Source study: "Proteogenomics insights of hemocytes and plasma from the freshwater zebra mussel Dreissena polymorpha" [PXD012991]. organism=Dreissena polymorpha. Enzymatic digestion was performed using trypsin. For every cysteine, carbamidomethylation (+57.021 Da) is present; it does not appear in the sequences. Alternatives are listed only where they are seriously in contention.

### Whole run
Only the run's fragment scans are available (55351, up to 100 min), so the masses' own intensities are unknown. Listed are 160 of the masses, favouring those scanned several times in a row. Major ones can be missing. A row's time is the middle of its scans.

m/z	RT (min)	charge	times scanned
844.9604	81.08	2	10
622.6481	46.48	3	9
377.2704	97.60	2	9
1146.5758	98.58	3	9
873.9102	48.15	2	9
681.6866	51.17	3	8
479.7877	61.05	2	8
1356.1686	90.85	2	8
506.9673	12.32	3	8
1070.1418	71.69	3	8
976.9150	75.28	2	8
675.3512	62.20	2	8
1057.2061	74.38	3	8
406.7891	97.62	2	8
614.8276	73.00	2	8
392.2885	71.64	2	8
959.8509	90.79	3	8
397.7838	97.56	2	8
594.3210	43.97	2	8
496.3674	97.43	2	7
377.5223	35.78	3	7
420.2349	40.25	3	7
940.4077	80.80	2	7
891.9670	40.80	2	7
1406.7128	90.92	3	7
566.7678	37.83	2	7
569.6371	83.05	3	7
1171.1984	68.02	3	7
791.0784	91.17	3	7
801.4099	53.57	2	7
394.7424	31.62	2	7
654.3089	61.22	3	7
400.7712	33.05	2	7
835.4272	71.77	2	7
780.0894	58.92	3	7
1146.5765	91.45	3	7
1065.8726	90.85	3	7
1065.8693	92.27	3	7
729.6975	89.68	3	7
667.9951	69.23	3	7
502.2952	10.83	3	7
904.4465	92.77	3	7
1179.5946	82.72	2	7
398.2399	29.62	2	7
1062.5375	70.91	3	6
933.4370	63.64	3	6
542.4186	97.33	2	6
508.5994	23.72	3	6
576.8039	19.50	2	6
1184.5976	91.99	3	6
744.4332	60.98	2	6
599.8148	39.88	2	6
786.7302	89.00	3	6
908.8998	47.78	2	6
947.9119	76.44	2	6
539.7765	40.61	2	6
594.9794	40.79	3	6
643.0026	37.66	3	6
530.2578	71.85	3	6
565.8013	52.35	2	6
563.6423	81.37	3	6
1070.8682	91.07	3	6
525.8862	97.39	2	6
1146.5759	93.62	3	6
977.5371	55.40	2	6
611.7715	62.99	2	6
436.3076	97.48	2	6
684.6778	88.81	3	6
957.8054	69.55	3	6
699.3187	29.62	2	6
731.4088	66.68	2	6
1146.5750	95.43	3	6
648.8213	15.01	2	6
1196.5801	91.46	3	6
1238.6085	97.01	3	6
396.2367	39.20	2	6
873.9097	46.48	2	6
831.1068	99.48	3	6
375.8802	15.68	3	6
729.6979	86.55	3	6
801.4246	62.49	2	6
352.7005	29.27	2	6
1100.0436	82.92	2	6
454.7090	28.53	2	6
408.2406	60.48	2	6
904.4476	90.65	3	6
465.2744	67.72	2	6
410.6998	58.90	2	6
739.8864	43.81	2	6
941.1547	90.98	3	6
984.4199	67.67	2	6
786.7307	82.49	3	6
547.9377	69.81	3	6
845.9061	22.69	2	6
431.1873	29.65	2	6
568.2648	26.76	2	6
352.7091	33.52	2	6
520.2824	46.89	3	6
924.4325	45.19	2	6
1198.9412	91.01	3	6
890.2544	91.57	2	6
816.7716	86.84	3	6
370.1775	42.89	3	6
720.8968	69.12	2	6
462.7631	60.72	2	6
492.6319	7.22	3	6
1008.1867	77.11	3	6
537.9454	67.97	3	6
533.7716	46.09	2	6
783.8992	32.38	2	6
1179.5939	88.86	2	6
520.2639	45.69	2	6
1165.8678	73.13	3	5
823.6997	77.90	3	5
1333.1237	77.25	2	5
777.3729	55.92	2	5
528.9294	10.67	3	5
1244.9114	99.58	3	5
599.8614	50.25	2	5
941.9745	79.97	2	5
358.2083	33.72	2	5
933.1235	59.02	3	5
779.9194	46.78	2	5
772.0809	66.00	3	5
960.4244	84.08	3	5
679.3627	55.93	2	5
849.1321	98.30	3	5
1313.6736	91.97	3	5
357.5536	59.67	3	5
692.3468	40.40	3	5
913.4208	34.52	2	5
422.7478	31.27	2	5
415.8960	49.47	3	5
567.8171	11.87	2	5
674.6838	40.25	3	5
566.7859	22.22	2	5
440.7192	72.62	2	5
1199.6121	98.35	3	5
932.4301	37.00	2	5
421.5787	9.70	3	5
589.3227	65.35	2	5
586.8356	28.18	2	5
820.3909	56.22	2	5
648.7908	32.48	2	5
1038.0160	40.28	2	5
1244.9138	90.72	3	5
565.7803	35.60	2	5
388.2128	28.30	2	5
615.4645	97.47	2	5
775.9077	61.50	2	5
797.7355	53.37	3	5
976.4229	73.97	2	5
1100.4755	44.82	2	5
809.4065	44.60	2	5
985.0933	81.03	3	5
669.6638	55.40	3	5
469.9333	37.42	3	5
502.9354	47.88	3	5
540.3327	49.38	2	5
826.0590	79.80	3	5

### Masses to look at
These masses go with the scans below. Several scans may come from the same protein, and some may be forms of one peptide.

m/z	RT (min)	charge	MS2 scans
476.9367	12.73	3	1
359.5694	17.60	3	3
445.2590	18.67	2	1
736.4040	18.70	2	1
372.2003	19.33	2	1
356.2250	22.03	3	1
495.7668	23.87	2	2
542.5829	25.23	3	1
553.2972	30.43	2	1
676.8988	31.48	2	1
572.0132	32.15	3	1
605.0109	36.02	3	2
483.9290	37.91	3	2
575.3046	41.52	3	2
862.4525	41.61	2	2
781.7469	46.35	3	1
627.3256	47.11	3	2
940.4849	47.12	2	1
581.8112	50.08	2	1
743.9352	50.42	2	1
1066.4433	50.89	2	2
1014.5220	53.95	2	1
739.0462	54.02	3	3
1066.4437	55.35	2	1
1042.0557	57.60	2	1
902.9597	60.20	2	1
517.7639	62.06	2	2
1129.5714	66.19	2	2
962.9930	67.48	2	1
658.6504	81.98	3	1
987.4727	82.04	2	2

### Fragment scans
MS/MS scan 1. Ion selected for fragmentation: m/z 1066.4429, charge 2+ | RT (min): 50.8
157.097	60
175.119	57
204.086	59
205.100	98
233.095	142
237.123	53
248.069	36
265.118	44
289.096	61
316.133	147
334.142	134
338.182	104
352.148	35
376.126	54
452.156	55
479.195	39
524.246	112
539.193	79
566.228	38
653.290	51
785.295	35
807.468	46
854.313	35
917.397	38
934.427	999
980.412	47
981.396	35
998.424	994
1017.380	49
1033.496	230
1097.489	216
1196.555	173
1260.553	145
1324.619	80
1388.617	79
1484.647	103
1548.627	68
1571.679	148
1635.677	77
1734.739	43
Match: TMTYSCQYVPTM[Oxidation]EGEYR
Chance of being right: 0.99
Competing matches: none found
Protein: Uncharacterized protein (DPMN_118122, A0A9D4JN80)
Fragment matches: y1 (175.119), y2 (338.182), y4 (524.246), y5 (653.290), y8 (998.424), y9 (1097.489), y10 (1260.553), y11 (1388.617), y12 (1548.627), y13 (1635.677), b2 (233.095), b3 (334.142), y8-CH4SO (934.427), y8-H2O (980.412), y8-NH3 (981.396), y9-CH4SO (1033.496), y10-CH4SO (1196.555), y11-CH4SO (1324.619), y12-CH4SO (1484.647), y13-CH4SO (1571.679), y14-CH4SO (1734.739), b3-H2O (316.133), b4-H2O (479.195), b5-H2O (566.228), b7-H2O (854.313), b8-H2O (1017.380), a2 (205.100), internal-TY-CO (237.123), internal-SC (248.069), internal-TY (265.118), internal-CQ (289.096), internal-TYS (352.148), internal-SCQ (376.126), internal-YSCQ (539.193)

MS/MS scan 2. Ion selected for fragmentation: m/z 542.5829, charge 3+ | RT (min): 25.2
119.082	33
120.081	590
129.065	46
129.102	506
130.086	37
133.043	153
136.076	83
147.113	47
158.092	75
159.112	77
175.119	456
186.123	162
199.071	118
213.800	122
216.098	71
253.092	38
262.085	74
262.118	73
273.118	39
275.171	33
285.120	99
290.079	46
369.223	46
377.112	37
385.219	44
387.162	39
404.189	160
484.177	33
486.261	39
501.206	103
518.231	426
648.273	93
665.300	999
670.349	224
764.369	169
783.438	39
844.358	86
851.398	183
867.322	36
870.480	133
Match: GKQATCESVFNNDR
Chance of being right: 0.99
Competing matches: none found
Protein: Uncharacterized protein (DPMN_118122, A0A9D4JN80)
Fragment matches: y1 (175.119), y3 (404.189), y4 (518.231), y5 (665.300), y6 (764.369), y7 (851.398), b2 (186.123), b4 (385.219), b5 (486.261), y1-NH3 (158.092), y2-NH3 (273.118), y3-NH3 (387.162), y4-NH3 (501.206), y5-NH3 (648.273), b8-H2O (844.358), internal-TC (262.085), internal-FN (262.118), internal-CE (290.079), internal-CES (377.112), imm(F) (120.081), imm(C(cam)) (133.043)

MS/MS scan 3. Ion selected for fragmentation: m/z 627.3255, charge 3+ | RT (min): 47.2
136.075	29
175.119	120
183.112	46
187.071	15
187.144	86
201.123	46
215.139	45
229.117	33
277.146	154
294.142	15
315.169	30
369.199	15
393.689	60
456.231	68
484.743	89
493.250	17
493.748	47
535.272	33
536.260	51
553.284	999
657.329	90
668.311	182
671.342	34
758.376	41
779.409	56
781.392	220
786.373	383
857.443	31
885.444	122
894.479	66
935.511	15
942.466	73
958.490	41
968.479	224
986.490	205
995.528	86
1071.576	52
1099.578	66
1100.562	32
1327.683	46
Match: DAGRGTVEVTILDPSGHR
Chance of being right: 0.99
Competing matches: none found
Protein: Uncharacterized protein (DPMN_118122, A0A9D4JN80)
Fragment matches: y1 (175.119), y3 (369.199), y4 (456.231), y5 (553.284), y5(2+) (277.146), y6 (668.311), y7 (781.392), y8 (894.479), y9 (995.528), b2 (187.071), b7 (657.329), b8 (786.373), b8(2+) (393.689), b9 (885.444), b10 (986.490), b10(2+) (493.748), b11 (1099.578), b13 (1327.683), y5-H2O (535.272), y5-NH3 (536.260), b10-H2O (968.479), b10-H2O(2+) (484.743), a8 (758.376), a9 (857.443), a10 (958.490), a11 (1071.576), internal-TV-H2O (183.112), internal-TI-CO (187.144), internal-TV (201.123), internal-TI (215.139), internal-VE (229.117)

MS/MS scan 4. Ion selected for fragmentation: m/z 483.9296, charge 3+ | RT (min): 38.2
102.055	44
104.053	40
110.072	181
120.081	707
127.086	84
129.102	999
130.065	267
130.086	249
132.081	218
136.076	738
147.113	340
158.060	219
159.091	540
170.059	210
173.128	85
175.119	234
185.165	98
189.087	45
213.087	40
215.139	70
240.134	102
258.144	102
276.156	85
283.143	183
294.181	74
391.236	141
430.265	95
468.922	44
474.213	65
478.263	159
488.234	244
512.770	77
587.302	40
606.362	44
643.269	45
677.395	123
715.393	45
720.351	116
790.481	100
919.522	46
Match: WSEKEIAKSPFK
Chance of being right: 0.99
Competing matches: none found
Protein: Uncharacterized protein (DPMN_118122, A0A9D4JN80)
Fragment matches: y1 (147.113), y2 (294.181), y3 (391.236), y4 (478.263), y5 (606.362), y6 (677.395), y7 (790.481), y8 (919.522), y1-H2O (129.102), y1-NH3 (130.086), b5-NH3 (643.269), imm(E) (102.055), imm(F) (120.081), imm(W) (159.091)

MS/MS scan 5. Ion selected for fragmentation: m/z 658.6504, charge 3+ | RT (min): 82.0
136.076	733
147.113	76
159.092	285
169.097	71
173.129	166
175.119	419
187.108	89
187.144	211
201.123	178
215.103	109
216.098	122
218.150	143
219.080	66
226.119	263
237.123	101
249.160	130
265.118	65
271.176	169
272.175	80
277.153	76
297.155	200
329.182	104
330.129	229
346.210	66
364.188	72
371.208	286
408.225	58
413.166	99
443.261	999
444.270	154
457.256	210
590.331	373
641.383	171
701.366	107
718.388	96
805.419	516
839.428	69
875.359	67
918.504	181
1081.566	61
Match: VDDLSMMTYLSQFPQAK
Chance of being right: 0.99
Competing matches: none found
Protein: Uncharacterized protein (DPMN_118122, A0A9D4JN80)
Fragment matches: y1 (147.113), y2 (218.150), y3 (346.210), y4 (443.261), y5 (590.331), y6 (718.388), y7 (805.419), y8 (918.504), y9 (1081.566), b2 (215.103), b3 (330.129), y2-NH3 (201.123), y3-NH3 (329.182), y6-NH3 (701.366), b8-H2O (875.359), a2 (187.108), internal-SQ (216.098), internal-SM (219.080), internal-PQ (226.119), internal-TY-CO (237.123), internal-YL-CO (249.160), internal-TY (265.118), internal-YL (277.153), internal-PQA (297.155), internal-YLS (364.188), imm(Y) (136.076)

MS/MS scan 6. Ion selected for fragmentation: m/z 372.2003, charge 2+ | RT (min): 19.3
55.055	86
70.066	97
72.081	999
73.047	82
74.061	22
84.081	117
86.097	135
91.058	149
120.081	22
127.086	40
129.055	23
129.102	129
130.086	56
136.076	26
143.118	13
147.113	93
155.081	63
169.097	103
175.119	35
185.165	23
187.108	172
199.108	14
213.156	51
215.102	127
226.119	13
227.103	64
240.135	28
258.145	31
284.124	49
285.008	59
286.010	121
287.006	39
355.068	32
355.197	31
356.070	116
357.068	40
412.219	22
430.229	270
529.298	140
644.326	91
Match: VDVGPEK
Chance of being right: 0.80
Competing matches: none found
Protein: Uncharacterized protein (DPMN_118122, A0A9D4JN80), if the peptide is right
Fragment matches: y1 (147.113), y4 (430.229), y5 (529.298), y6 (644.326), b2 (215.102), y1-H2O (129.102), y1-NH3 (130.086), y2-H2O (258.145), y3-H2O (355.197), y4-H2O (412.219), a2 (187.108), internal-GP-CO (127.086), internal-GP (155.081), internal-PE-CO (199.108), internal-PE (227.103), internal-GPE (284.124), imm(P) (70.066), imm(V) (72.081), imm(K-NH3) (84.081)

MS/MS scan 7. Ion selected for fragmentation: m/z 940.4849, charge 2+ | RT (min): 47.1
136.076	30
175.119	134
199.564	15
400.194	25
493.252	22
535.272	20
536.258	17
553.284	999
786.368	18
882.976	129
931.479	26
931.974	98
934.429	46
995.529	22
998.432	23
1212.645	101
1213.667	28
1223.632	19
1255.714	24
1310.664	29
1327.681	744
Same neutral mass as scan 3, at another charge and at about the same time. Shared peaks include scan 3's b8, b13, y1, y5 and y9.
Match: DAGRGTVEVTILDPSGHR
Chance of being right: 0.90
Competing matches: none found
Protein: Uncharacterized protein (DPMN_118122, A0A9D4JN80)
Fragment matches: y1 (175.119), y5 (553.284), y9 (995.529), y11 (1223.632), y17(2+) (882.976), b4 (400.194), b8 (786.368), b12 (1212.645), b13 (1327.681), y5-H2O (535.272), y5-NH3 (536.258), b13-NH3 (1310.664), parent-H2O(2+) (931.479), parent-NH3(2+) (931.974)

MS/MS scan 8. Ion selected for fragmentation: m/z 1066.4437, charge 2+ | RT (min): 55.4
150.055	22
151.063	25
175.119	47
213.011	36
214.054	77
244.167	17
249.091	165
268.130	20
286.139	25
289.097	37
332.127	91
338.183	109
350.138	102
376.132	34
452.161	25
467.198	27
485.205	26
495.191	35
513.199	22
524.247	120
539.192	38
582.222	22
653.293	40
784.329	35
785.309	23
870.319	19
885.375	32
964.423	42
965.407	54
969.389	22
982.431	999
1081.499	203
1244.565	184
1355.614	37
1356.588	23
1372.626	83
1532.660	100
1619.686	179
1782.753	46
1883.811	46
The same precursor as scan 1, but 5 min later. A modification may sit on another residue here, which would move the fragments between the two sites. The peaks in common include that scan's y1, y2, y4 and y5.
Match: TM[Oxidation]TYSCQYVPTMEGEYR
Chance of being right: 0.99
Competing matches: none found
Protein: Uncharacterized protein (DPMN_118122, A0A9D4JN80)
Fragment matches: y1 (175.119), y2 (338.183), y4 (524.247), y5 (653.293), y6 (784.329), y7 (885.375), y8 (982.431), y9 (1081.499), y10 (1244.565), y11 (1372.626), y12 (1532.660), y13 (1619.686), y14 (1782.753), y15 (1883.811), b2 (249.091), b3 (350.138), b4 (513.199), y8-H2O (964.423), y8-NH3 (965.407), b3-CH4SO (286.139), b3-H2O (332.127), b4-H2O (495.191), b5-H2O (582.222), b7-H2O (870.319), a4 (485.205), internal-CQ (289.097), internal-SCQ (376.132), internal-CQY (452.161), internal-YSCQ (539.192)

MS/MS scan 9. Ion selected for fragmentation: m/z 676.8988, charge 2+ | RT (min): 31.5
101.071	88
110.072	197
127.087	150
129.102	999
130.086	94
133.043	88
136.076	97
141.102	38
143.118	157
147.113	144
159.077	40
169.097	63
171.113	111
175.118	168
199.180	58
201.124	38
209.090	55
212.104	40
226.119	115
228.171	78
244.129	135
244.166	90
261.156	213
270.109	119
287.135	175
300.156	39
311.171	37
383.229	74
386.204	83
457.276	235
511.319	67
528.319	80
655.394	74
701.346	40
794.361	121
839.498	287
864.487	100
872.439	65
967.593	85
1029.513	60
Match: DK[Carbamyl]VKPTIAPVNK
Chance of being right: 0.70
Competing matches: [Carbamyl]-DKVKPTIAPVNK [0.20]
Positional isomers that this scan does not fully resolve.
Protein: Uncharacterized protein (DPMN_118122, A0A9D4JN80)
Fragment matches, taking the likeliest candidate: y1 (147.113), y2 (261.156), y4 (457.276), y5 (528.319), y8 (839.498), y9 (967.593), b2 (287.135), b3 (386.204), y1-H2O (129.102), y1-NH3 (130.086), y2-NH3 (244.129), b2-NH3 (270.109), internal-PVN (311.171), internal-PTIA (383.229)

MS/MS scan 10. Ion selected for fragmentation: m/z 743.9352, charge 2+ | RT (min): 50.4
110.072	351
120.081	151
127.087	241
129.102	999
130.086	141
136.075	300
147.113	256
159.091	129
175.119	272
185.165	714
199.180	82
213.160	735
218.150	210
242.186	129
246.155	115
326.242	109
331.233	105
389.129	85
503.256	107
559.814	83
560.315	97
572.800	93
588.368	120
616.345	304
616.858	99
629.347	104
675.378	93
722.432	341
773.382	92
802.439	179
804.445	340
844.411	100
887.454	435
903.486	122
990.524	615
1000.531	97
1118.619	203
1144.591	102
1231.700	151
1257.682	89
Match: none found

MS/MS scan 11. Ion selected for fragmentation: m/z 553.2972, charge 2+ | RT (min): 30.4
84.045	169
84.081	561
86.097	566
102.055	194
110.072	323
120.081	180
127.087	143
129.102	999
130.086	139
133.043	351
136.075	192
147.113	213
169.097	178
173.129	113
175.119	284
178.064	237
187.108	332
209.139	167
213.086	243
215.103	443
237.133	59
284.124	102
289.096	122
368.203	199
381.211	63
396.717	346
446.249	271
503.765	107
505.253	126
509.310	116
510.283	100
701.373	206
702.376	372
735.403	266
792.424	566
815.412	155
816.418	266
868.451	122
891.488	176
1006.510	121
Match: VDVGPEKFSK
Chance of being right: 0.99
Competing matches: none found
Protein: Uncharacterized protein (DPMN_118122, A0A9D4JN80)
Fragment matches: y1 (147.113), y3 (381.211), y4 (509.310), y6 (735.403), y6(2+) (368.203), y7 (792.424), y7(2+) (396.717), y8 (891.488), y8(2+) (446.249), y9 (1006.510), y9(2+) (503.765), b2 (215.103), y1-H2O (129.102), y1-NH3 (130.086), a2 (187.108), internal-GPE (284.124), imm(E-H2O) (84.045), imm(K-NH3) (84.081), imm(E) (102.055), imm(F) (120.081)

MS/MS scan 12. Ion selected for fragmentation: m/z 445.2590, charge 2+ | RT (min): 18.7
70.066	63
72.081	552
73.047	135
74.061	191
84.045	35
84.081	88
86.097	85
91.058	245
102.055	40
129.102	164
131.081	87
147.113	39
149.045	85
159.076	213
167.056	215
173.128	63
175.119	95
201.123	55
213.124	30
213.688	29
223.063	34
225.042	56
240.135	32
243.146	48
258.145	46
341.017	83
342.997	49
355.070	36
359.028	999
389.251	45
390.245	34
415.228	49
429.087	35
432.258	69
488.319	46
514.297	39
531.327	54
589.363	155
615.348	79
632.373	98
Match: TGVTVNK[Carbamyl]K
Chance of being right: 0.90
Competing matches: none found
Protein: Uncharacterized protein (DPMN_118122, A0A9D4JN80)
Fragment matches: y1 (147.113), y3 (432.258), y4 (531.327), y5 (632.373), b2 (159.076), b3 (258.145), y1-H2O (129.102), y3-NH3 (415.228), y4-NH3 (514.297), y5-NH3 (615.348), b3-H2O (240.135), a1 (74.061), a2 (131.081), imm(V) (72.081), imm(K-NH3) (84.081)

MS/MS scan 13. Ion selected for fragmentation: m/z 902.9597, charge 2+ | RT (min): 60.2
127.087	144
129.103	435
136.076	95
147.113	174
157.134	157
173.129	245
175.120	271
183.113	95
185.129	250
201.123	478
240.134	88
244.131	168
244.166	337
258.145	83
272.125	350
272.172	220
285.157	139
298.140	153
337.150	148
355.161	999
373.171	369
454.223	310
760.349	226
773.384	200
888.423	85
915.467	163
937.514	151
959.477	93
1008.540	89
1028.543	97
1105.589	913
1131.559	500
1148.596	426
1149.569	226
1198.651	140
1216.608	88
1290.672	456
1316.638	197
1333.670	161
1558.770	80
Match: unidentified

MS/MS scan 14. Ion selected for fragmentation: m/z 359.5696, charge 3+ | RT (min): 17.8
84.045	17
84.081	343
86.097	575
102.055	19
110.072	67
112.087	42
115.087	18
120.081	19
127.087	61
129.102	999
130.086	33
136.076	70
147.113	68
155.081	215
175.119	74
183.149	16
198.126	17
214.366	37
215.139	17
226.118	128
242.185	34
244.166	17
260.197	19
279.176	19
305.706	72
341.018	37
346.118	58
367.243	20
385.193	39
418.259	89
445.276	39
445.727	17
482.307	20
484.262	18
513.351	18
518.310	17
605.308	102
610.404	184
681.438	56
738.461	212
Match: LKPGAPLRPK
Chance of being right: 0.99
Competing matches: none found
Protein: Uncharacterized protein (DPMN_118122, A0A9D4JN80)
Fragment matches: y1 (147.113), y2 (244.166), y4 (513.351), y5 (610.404), y5(2+) (305.706), y6 (681.438), y7 (738.461), y8(2+) (418.259), y8(3+) (279.176), y9(2+) (482.307), b2 (242.185), y1-H2O (129.102), y1-NH3 (130.086), internal-PGA (226.118), internal-PLR (367.243), imm(K-NH3) (84.081), imm(L/I) (86.097), imm(R-NH3) (112.087)

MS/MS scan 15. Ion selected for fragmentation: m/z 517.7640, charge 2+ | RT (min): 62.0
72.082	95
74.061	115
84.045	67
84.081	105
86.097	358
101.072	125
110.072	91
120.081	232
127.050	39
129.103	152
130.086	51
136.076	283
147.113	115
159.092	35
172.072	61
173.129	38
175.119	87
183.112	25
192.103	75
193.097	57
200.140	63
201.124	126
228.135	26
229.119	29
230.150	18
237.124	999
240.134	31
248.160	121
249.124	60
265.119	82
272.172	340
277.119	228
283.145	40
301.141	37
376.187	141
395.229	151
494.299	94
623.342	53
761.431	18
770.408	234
Match: TYFEVFTK
Chance of being right: 0.99
Competing matches: none found
Protein: Uncharacterized protein (DPMN_118122, A0A9D4JN80)
Fragment matches: y1 (147.113), y2 (248.160), y3 (395.229), y4 (494.299), y5 (623.342), y6 (770.408), b2 (265.119), y1-H2O (129.103), y1-NH3 (130.086), y2-H2O (230.150), a1 (74.061), a2 (237.124), internal-EV-CO (201.124), internal-EV (229.119), internal-FT (249.124), internal-FE (277.119), internal-FEV (376.187), imm(V) (72.082), imm(E-H2O) (84.045), imm(K-NH3) (84.081), imm(F) (120.081), imm(Y) (136.076)

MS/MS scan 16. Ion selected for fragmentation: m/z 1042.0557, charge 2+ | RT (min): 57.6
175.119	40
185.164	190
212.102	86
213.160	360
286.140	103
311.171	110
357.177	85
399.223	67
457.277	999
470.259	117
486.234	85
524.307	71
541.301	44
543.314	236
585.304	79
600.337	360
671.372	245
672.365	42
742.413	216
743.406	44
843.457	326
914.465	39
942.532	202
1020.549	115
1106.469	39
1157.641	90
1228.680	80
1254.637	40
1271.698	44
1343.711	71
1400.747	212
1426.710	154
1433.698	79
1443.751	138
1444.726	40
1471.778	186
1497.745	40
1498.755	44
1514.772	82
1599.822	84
Match: unidentified

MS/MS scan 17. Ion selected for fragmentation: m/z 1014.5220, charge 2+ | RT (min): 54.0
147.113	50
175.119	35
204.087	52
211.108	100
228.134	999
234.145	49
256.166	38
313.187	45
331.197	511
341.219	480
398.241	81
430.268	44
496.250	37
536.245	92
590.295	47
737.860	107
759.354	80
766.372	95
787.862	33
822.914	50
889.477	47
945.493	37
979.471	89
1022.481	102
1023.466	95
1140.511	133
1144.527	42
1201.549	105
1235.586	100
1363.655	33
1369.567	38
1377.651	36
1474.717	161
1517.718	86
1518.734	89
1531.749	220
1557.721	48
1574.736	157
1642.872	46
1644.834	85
Match: VQIIGPGGANVTCK[Carbamyl]CVPSK
Chance of being right: 0.80
Competing matches: none found
Protein: Uncharacterized protein (DPMN_118122, A0A9D4JN80), if the peptide is right
Fragment matches: y1 (147.113), y2 (234.145), y3 (331.197), y4 (430.268), y5 (590.295), y8 (1022.481), y10 (1235.586), y12 (1363.655), y14 (1517.718), y14(2+) (759.354), y15 (1574.736), y15(2+) (787.862), b2 (228.134), b3 (341.219), y3-H2O (313.187), y15-NH3 (1557.721), b2-NH3 (211.108), b10-H2O (889.477), internal-PGGANV (496.250)

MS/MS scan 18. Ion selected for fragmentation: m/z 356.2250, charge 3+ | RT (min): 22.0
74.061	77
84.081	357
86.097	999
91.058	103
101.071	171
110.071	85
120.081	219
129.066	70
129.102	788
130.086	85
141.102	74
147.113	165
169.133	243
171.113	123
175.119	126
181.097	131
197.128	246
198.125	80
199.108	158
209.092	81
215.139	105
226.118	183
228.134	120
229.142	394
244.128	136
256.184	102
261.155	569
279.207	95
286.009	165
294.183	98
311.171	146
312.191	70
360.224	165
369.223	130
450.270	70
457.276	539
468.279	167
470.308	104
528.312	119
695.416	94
Match: VKPTIAPVNK
Chance of being right: 0.99
Competing matches: none found
Protein: Uncharacterized protein (DPMN_118122, A0A9D4JN80)
Fragment matches: y1 (147.113), y1(2+) (74.061), y2 (261.155), y3 (360.224), y4 (457.276), y4(2+) (229.142), y5 (528.312), y1-H2O (129.102), y1-NH3 (130.086), y2-NH3 (244.128), internal-PV-CO (169.133), internal-PT-CO (171.113), internal-PT-H2O (181.097), internal-PV (197.128), internal-PT (199.108), internal-TI (215.139), internal-PTI-H2O (294.183), internal-PVN (311.171), internal-PTI (312.191), imm(K-NH3) (84.081), imm(L/I) (86.097)

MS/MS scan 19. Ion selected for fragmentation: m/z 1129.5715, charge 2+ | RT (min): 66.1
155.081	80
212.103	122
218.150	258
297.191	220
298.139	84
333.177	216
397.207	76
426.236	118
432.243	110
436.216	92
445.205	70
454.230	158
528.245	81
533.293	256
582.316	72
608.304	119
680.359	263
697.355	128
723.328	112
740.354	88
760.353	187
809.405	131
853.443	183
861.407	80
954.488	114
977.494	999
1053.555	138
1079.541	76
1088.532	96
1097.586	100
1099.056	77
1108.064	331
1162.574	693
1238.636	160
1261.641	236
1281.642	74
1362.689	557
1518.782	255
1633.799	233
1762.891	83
Match: no confident match

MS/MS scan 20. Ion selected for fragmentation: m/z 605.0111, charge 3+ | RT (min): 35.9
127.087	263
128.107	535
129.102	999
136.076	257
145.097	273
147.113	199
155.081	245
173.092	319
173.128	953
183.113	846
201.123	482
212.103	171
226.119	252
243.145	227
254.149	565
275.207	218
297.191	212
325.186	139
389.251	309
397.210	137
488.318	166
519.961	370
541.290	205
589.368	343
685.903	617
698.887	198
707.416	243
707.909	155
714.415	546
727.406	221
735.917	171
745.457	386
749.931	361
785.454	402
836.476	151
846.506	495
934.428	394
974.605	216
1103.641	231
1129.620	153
Match: no reliable match

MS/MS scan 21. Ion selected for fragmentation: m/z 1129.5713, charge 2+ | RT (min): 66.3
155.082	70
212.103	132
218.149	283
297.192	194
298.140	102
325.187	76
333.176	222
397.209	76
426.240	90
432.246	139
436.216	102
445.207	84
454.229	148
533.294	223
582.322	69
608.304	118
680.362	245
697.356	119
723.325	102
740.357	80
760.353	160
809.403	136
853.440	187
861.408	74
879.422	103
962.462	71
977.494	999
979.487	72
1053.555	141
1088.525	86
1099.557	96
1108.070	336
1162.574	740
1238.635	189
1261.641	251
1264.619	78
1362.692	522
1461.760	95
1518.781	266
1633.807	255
Match: GPGLEK[Carbamyl]DGVTVGQPAEFTVDAK
Chance of being right: 0.90
Competing matches: none found
Protein: Uncharacterized protein (DPMN_118122, A0A9D4JN80)
Fragment matches: y2 (218.149), y3 (333.176), y4 (432.246), y5 (533.294), y6 (680.362), y7 (809.403), y9 (977.494), y11 (1162.574), y12 (1261.641), y13 (1362.692), y14 (1461.760), y15 (1518.781), y16 (1633.807), b2 (155.082), b3 (212.103), b4 (325.187), b5 (454.229), b7 (740.357), y10-NH3 (1088.525), b5-H2O (436.216), b6-NH3 (608.304), b7-NH3 (723.325), b9-NH3 (879.422), b10-H2O (979.487), b13-NH3 (1264.619), a4 (297.192), internal-PAE (298.140), internal-PGLE (397.209), internal-PAEF (445.207)

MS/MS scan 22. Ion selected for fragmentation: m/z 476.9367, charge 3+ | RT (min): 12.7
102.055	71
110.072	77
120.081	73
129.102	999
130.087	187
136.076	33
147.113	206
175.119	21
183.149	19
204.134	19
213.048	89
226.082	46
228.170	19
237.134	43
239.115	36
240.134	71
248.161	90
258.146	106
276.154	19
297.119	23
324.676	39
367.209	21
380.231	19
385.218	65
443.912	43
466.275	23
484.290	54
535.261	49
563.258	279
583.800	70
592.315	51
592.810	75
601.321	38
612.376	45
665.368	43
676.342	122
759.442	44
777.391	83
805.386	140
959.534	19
Match: VKQNAEFKVHTK
Chance of being right: 0.99
Competing matches: none found
Protein: Uncharacterized protein (DPMN_118122, A0A9D4JN80)
Fragment matches: y1 (147.113), y2 (248.161), y3 (385.218), y4 (484.290), y5 (612.376), y6 (759.442), y6(2+) (380.231), y8 (959.534), y10(2+) (601.321), y11(2+) (665.368), y11(3+) (443.912), b2 (228.170), y1-H2O (129.102), y1-NH3 (130.087), y3-H2O (367.209), y4-H2O (466.275), y10-H2O(2+) (592.315), y10-NH3(2+) (592.810), imm(E) (102.055), imm(H) (110.072), imm(F) (120.081)

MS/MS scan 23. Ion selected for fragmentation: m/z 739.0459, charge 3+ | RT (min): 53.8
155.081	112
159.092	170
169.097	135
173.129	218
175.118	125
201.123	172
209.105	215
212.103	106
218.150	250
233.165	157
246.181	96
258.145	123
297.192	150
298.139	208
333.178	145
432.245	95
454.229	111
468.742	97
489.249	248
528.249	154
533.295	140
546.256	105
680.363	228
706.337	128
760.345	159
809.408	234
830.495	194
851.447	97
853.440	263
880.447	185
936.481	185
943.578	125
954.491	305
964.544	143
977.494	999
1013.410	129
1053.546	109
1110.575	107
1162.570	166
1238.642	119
Against scan 21, this peptide measures about 43.01 Da lighter. Recurring here: scan 21's y2, y3, y4, y5, y6, y7, y9 and y11.
Match: GPGLEKDGVTVGQPAEFTVDAK
Chance of being right: 0.99
Competing matches: none found
Protein: Uncharacterized protein (DPMN_118122, A0A9D4JN80)
Fragment matches: y2 (218.150), y3 (333.178), y4 (432.245), y5 (533.295), y6 (680.363), y7 (809.408), y8 (880.447), y9 (977.494), y9(2+) (489.249), y11 (1162.570), b2 (155.081), b3 (212.103), b5 (454.229), b9 (853.440), b10 (954.491), b11 (1053.546), b12 (1110.575), b13 (1238.642), y2-NH3 (201.123), y5-H2O(2+) (258.145), b10-H2O (936.481), b10-H2O(2+) (468.742), internal-PA (169.097), internal-PAE (298.139), internal-PAEFT (546.256)

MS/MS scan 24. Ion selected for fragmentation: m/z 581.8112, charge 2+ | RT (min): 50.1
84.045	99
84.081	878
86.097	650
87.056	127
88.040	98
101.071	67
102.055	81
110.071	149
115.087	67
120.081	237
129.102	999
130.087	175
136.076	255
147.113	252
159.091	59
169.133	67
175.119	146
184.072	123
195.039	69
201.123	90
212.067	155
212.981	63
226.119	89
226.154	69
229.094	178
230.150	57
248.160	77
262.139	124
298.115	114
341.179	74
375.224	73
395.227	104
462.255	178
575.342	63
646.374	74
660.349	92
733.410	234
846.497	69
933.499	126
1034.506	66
Compared with scan 15, this peptide measures about 128.09 Da heavier. The peaks in common include scan 15's y1, y2 and y3.
Match: KTYFEVFTK
Chance of being right: 0.90
Competing matches: none found
Protein: Uncharacterized protein (DPMN_118122, A0A9D4JN80)
Fragment matches: y1 (147.113), y2 (248.160), y3 (395.227), b2 (230.150), y1-H2O (129.102), y1-NH3 (130.087), imm(E-H2O) (84.045), imm(K-NH3) (84.081), imm(E) (102.055), imm(F) (120.081), imm(Y) (136.076)
Probable second peptide in the scan: NNSLSALSLDK, 2+, precursor 581.31. Ions: b2 (229.094), y2 (262.139), y3 (375.224), y4 (462.255), y5 (575.342), y6 (646.374), y7 (733.410), y8 (846.497)

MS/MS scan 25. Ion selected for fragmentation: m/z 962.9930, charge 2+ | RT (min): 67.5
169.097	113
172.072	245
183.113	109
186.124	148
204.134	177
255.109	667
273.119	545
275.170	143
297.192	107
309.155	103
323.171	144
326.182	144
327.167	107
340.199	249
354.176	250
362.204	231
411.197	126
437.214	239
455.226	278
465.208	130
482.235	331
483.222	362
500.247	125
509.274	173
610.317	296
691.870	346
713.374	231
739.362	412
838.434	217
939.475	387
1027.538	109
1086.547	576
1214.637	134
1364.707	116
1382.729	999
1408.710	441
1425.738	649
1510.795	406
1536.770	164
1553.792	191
Match: GNTVGAPAK[Carbamyl]FTVETFSAGK
Chance of being right: 0.85
Competing matches: none found
Protein: Uncharacterized protein (DPMN_118122, A0A9D4JN80)
Fragment matches: y2 (204.134), y3 (275.170), y4 (362.204), y5 (509.274), y6 (610.317), y7 (739.362), y8 (838.434), y9 (939.475), y10 (1086.547), y13 (1425.738), y13(2+) (713.374), y15 (1553.792), b2 (172.072), b3 (273.119), b6 (500.247), y2-H2O (186.124), y13-NH3 (1408.710), y15-NH3 (1536.770), b3-H2O (255.109), b4-H2O (354.176), b5-H2O (411.197), b6-H2O (482.235), b6-NH3 (483.222), internal-AP (169.097), internal-PAK[Carbamyl] (340.199)

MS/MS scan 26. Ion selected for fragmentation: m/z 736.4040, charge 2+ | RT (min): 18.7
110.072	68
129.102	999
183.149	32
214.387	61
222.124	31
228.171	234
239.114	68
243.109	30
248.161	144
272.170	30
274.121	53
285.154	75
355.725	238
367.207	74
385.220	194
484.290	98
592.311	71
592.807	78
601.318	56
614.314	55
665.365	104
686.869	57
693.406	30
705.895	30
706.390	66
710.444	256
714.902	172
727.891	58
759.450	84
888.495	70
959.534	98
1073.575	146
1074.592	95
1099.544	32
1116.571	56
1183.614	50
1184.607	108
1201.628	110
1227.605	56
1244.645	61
Match: not identified

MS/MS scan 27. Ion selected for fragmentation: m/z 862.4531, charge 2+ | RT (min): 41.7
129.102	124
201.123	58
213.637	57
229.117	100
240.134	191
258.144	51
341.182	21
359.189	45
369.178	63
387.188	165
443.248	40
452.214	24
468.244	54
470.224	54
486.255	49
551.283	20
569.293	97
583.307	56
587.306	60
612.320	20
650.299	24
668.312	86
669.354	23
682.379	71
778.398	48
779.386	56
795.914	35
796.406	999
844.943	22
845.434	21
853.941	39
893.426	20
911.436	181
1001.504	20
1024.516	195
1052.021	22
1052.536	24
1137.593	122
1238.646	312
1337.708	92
Match: GTVEVTILDPSGHRDK
Chance of being right: 0.99
Competing matches: none found
Protein: Uncharacterized protein (DPMN_118122, A0A9D4JN80)
Fragment matches: y5 (612.320), y7 (796.406), y8 (911.436), y9 (1024.516), y10 (1137.593), y10(2+) (569.293), y11 (1238.646), y12 (1337.708), y12(2+) (669.354), b3 (258.144), b4 (387.188), b5 (486.255), b6 (587.306), y1-H2O (129.102), y7-H2O (778.398), y7-NH3 (779.386), y8-H2O (893.426), b3-H2O (240.134), b4-H2O (369.178), b5-H2O (468.244), b7-H2O (682.379), a4 (359.189), parent-NH3(2+) (853.941), internal-TV (201.123), internal-VE (229.117), internal-EVTI (443.248), internal-PSGHRD (650.299)

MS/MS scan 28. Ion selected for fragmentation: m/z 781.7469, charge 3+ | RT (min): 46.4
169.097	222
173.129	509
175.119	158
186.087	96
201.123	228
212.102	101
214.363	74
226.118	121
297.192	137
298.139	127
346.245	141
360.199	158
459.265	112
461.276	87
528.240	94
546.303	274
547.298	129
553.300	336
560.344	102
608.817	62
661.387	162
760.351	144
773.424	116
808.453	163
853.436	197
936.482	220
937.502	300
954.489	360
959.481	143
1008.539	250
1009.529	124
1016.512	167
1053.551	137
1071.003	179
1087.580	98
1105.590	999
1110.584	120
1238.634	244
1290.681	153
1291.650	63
Against scan 23, this peptide measures about 128.10 Da heavier. The peaks in common include that scan's b3, b9, b10, b11, b12 and b13. Moved by the same mass: that scan's y2 to 346.245 (y3 here), y3 to 461.276 (y4 here), y4 to 560.344 (y5 here), y5 to 661.387 (y6 here), y6 to 808.453 (y7 here).
Match: GPGLEKDGVTVGQPAEFTVDAKK
Chance of being right: 0.99
Competing matches: none found
Protein: Uncharacterized protein (DPMN_118122, A0A9D4JN80)
Fragment matches: y3 (346.245), y4 (461.276), y5 (560.344), y6 (661.387), y7 (808.453), y8 (937.502), y9 (1008.539), y10 (1105.590), y10(2+) (553.300), y12 (1290.681), b3 (212.102), b9 (853.436), b10 (954.489), b11 (1053.551), b12 (1110.584), b13 (1238.634), y10-H2O (1087.580), y11-NH3(2+) (608.817), b10-H2O (936.482), internal-PA (169.097), internal-VT-CO (173.129), internal-GQ (186.087), internal-VT (201.123), internal-QP (226.118), internal-PAE (298.139)

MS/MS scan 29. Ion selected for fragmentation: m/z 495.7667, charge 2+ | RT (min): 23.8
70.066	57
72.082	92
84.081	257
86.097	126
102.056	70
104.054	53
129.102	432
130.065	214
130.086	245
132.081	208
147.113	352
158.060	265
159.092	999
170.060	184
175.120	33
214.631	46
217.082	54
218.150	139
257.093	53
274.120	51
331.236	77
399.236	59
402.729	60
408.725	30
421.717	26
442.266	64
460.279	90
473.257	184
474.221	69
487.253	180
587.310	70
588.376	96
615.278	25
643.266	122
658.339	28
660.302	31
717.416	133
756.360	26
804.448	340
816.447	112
Relative to scan 4, the neutral mass is about 459.25 Da lighter. Shared peaks include that scan's y1. Moved by the same mass: that scan's y6 to 218.150 (y2 here), y7 to 331.236 (y3 here), y8 to 460.279 (y4 here).
Match: WSEKEIAK
Chance of being right: 0.99
Competing matches: none found
Protein: Uncharacterized protein (DPMN_118122, A0A9D4JN80)
Fragment matches: y1 (147.113), y2 (218.150), y3 (331.236), y4 (460.279), y5 (588.376), y6 (717.416), y7 (804.448), y7(2+) (402.729), b2 (274.120), b5 (660.302), y1-H2O (129.102), y1-NH3 (130.086), y4-H2O (442.266), b6-NH3 (756.360), parent-NH3(2+) (487.253), internal-SE (217.082), internal-SEKE (474.221), imm(K-NH3) (84.081), imm(L/I) (86.097), imm(E) (102.056), imm(W) (159.092)

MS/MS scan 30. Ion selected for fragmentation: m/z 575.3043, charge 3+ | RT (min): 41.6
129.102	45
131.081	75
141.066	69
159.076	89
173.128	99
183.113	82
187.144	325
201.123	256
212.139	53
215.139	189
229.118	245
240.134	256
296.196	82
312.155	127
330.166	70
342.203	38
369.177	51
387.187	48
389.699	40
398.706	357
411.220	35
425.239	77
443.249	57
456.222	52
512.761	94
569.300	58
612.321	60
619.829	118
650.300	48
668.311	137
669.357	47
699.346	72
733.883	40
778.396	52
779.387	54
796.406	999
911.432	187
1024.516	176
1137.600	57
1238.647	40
Same neutral mass as scan 27, in a different charge state and at about the same time. The peaks in common include that scan's y5, y7, y8, y9, y10, y10(2+), y11 and y12(2+).
Match: GTVEVTILDPSGHRDK
Chance of being right: 0.99
Competing matches: none found
Protein: Uncharacterized protein (DPMN_118122, A0A9D4JN80)
Fragment matches: y5 (612.321), y6 (699.346), y7 (796.406), y7(2+) (398.706), y8 (911.432), y8(2+) (456.222), y9 (1024.516), y9(2+) (512.761), y10 (1137.600), y10(2+) (569.300), y11 (1238.647), y11(2+) (619.829), y12(2+) (669.357), y13(2+) (733.883), b2 (159.076), b4 (387.187), y1-H2O (129.102), y7-H2O (778.396), y7-H2O(2+) (389.699), b2-H2O (141.066), b3-H2O (240.134), b4-H2O (369.177), a2 (131.081), internal-TV-CO (173.128), internal-TV-H2O (183.113), internal-TI-CO (187.144), internal-TV (201.123), internal-TI (215.139), internal-VE (229.118), internal-TVE-H2O (312.155), internal-TVE (330.166), internal-ILD (342.203), internal-EVTI (443.249), internal-PSGHRD (650.300)

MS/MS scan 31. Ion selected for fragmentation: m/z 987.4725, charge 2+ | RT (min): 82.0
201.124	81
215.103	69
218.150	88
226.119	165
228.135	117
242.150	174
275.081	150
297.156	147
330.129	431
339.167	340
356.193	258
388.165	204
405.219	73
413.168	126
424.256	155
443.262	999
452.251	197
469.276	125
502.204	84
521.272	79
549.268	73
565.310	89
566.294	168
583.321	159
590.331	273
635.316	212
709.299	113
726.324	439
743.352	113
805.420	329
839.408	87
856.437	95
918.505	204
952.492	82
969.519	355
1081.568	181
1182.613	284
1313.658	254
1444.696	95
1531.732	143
The same neutral mass as scan 5, in a different charge state and at about the same time. Recurring here: that scan's b2, b3, y2, y4, y5, y7, y8 and y9.
Match: VDDLSMMTYLSQFPQAK
Chance of being right: 0.99
Competing matches: none found
Protein: Uncharacterized protein (DPMN_118122, A0A9D4JN80)
Fragment matches: y2 (218.150), y4 (443.262), y5 (590.331), y7 (805.420), y8 (918.505), y9 (1081.568), y10 (1182.613), y11 (1313.658), y12 (1444.696), y13 (1531.732), b2 (215.103), b3 (330.129), y2-NH3 (201.124), internal-PQ (226.119), internal-PQA (297.156)

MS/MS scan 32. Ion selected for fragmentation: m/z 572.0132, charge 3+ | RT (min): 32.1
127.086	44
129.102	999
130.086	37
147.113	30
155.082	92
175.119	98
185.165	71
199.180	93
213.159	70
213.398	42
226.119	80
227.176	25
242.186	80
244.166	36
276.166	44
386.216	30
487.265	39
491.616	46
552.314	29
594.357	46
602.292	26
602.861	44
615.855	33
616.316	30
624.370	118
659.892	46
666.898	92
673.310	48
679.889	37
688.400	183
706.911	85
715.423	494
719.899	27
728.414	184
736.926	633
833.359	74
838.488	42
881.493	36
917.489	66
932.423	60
Compared with scan 14, the neutral mass is about 637.33 Da heavier. Shared peaks include that scan's b2. Shifted by that mass, divided by the ion's charge: that scan's y2 to 881.493 (y7 here), y5(2+) to 624.370 (y10(2+) here), y8(2+) to 736.926 (y13(2+) here), y8(3+) to 491.616 (y13(3+) here).
Match: LKPGAPLRPK[Carbamyl]LNPNR
Chance of being right: 0.80
Competing matches: none found
Protein: Uncharacterized protein (DPMN_118122, A0A9D4JN80), if the peptide is right
Fragment matches: y1 (175.119), y3 (386.216), y7 (881.493), y10(2+) (624.370), y11(2+) (659.892), y12(2+) (688.400), y13(2+) (736.926), y13(3+) (491.616), b2 (242.186), y10-NH3(2+) (615.855), y12-NH3(2+) (679.889), y13-NH3(2+) (728.414), internal-PGA (226.119)

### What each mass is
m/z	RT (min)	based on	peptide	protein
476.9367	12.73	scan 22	VKQNAEFKVHTK	Uncharacterized protein (A0A9D4JN80)
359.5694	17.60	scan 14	LKPGAPLRPK	Uncharacterized protein (A0A9D4JN80)
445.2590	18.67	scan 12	TGVTVNK[Carbamyl]K	Uncharacterized protein (A0A9D4JN80)
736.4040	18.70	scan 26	unlabelled	-
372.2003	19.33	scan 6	VDVGPEK (uncertain)	Uncharacterized protein (A0A9D4JN80), if the peptide is right
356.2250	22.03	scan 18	VKPTIAPVNK	Uncharacterized protein (A0A9D4JN80)
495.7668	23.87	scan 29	WSEKEIAK	Uncharacterized protein (A0A9D4JN80)
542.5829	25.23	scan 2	GKQATCESVFNNDR	Uncharacterized protein (A0A9D4JN80)
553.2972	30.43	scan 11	VDVGPEKFSK	Uncharacterized protein (A0A9D4JN80)
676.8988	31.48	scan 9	DK[Carbamyl]VKPTIAPVNK (site uncertain)	Uncharacterized protein (A0A9D4JN80)
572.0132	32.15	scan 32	LKPGAPLRPK[Carbamyl]LNPNR (uncertain)	Uncharacterized protein (A0A9D4JN80), if the peptide is right
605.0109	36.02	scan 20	unlabelled	-
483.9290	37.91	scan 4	WSEKEIAKSPFK	Uncharacterized protein (A0A9D4JN80)
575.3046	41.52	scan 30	GTVEVTILDPSGHRDK	Uncharacterized protein (A0A9D4JN80)
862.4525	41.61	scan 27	GTVEVTILDPSGHRDK	Uncharacterized protein (A0A9D4JN80)
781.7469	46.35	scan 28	GPGLEKDGVTVGQPAEFTVDAKK	Uncharacterized protein (A0A9D4JN80)
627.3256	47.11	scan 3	DAGRGTVEVTILDPSGHR	Uncharacterized protein (A0A9D4JN80)
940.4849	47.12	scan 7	DAGRGTVEVTILDPSGHR	Uncharacterized protein (A0A9D4JN80)
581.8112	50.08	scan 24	KTYFEVFTK	Uncharacterized protein (A0A9D4JN80)
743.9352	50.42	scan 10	unlabelled	-
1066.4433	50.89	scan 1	TMTYSCQYVPTM[Oxidation]EGEYR	Uncharacterized protein (A0A9D4JN80)
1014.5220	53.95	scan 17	VQIIGPGGANVTCK[Carbamyl]CVPSK (uncertain)	Uncharacterized protein (A0A9D4JN80), if the peptide is right
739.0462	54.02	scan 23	GPGLEKDGVTVGQPAEFTVDAK	Uncharacterized protein (A0A9D4JN80)
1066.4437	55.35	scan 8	TM[Oxidation]TYSCQYVPTMEGEYR	Uncharacterized protein (A0A9D4JN80)
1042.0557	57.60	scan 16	unlabelled	-
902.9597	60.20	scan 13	unlabelled	-
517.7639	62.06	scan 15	TYFEVFTK	Uncharacterized protein (A0A9D4JN80)
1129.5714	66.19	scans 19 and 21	GPGLEK[Carbamyl]DGVTVGQPAEFTVDAK	Uncharacterized protein (A0A9D4JN80)
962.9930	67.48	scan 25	GNTVGAPAK[Carbamyl]FTVETFSAGK	Uncharacterized protein (A0A9D4JN80)
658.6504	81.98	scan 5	VDDLSMMTYLSQFPQAK	Uncharacterized protein (A0A9D4JN80)
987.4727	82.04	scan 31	VDDLSMMTYLSQFPQAK	Uncharacterized protein (A0A9D4JN80)

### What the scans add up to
- Scans 1, 2, 3, 4, 5, 7, 8, 9, 11, 12, 14, 15, 18, 21, 22, 23, 24, 25, 27, 28, 29, 30 and 31: 18 peptides of Uncharacterized protein (DPMN_118122, A0A9D4JN80). These scans cover residues 25-51, 68-86, 98-128, 133-144, 167-212, 271-282, 345-354 and 454-476 of its 3838 residues. Scans 6, 17 and 32 may belong here too.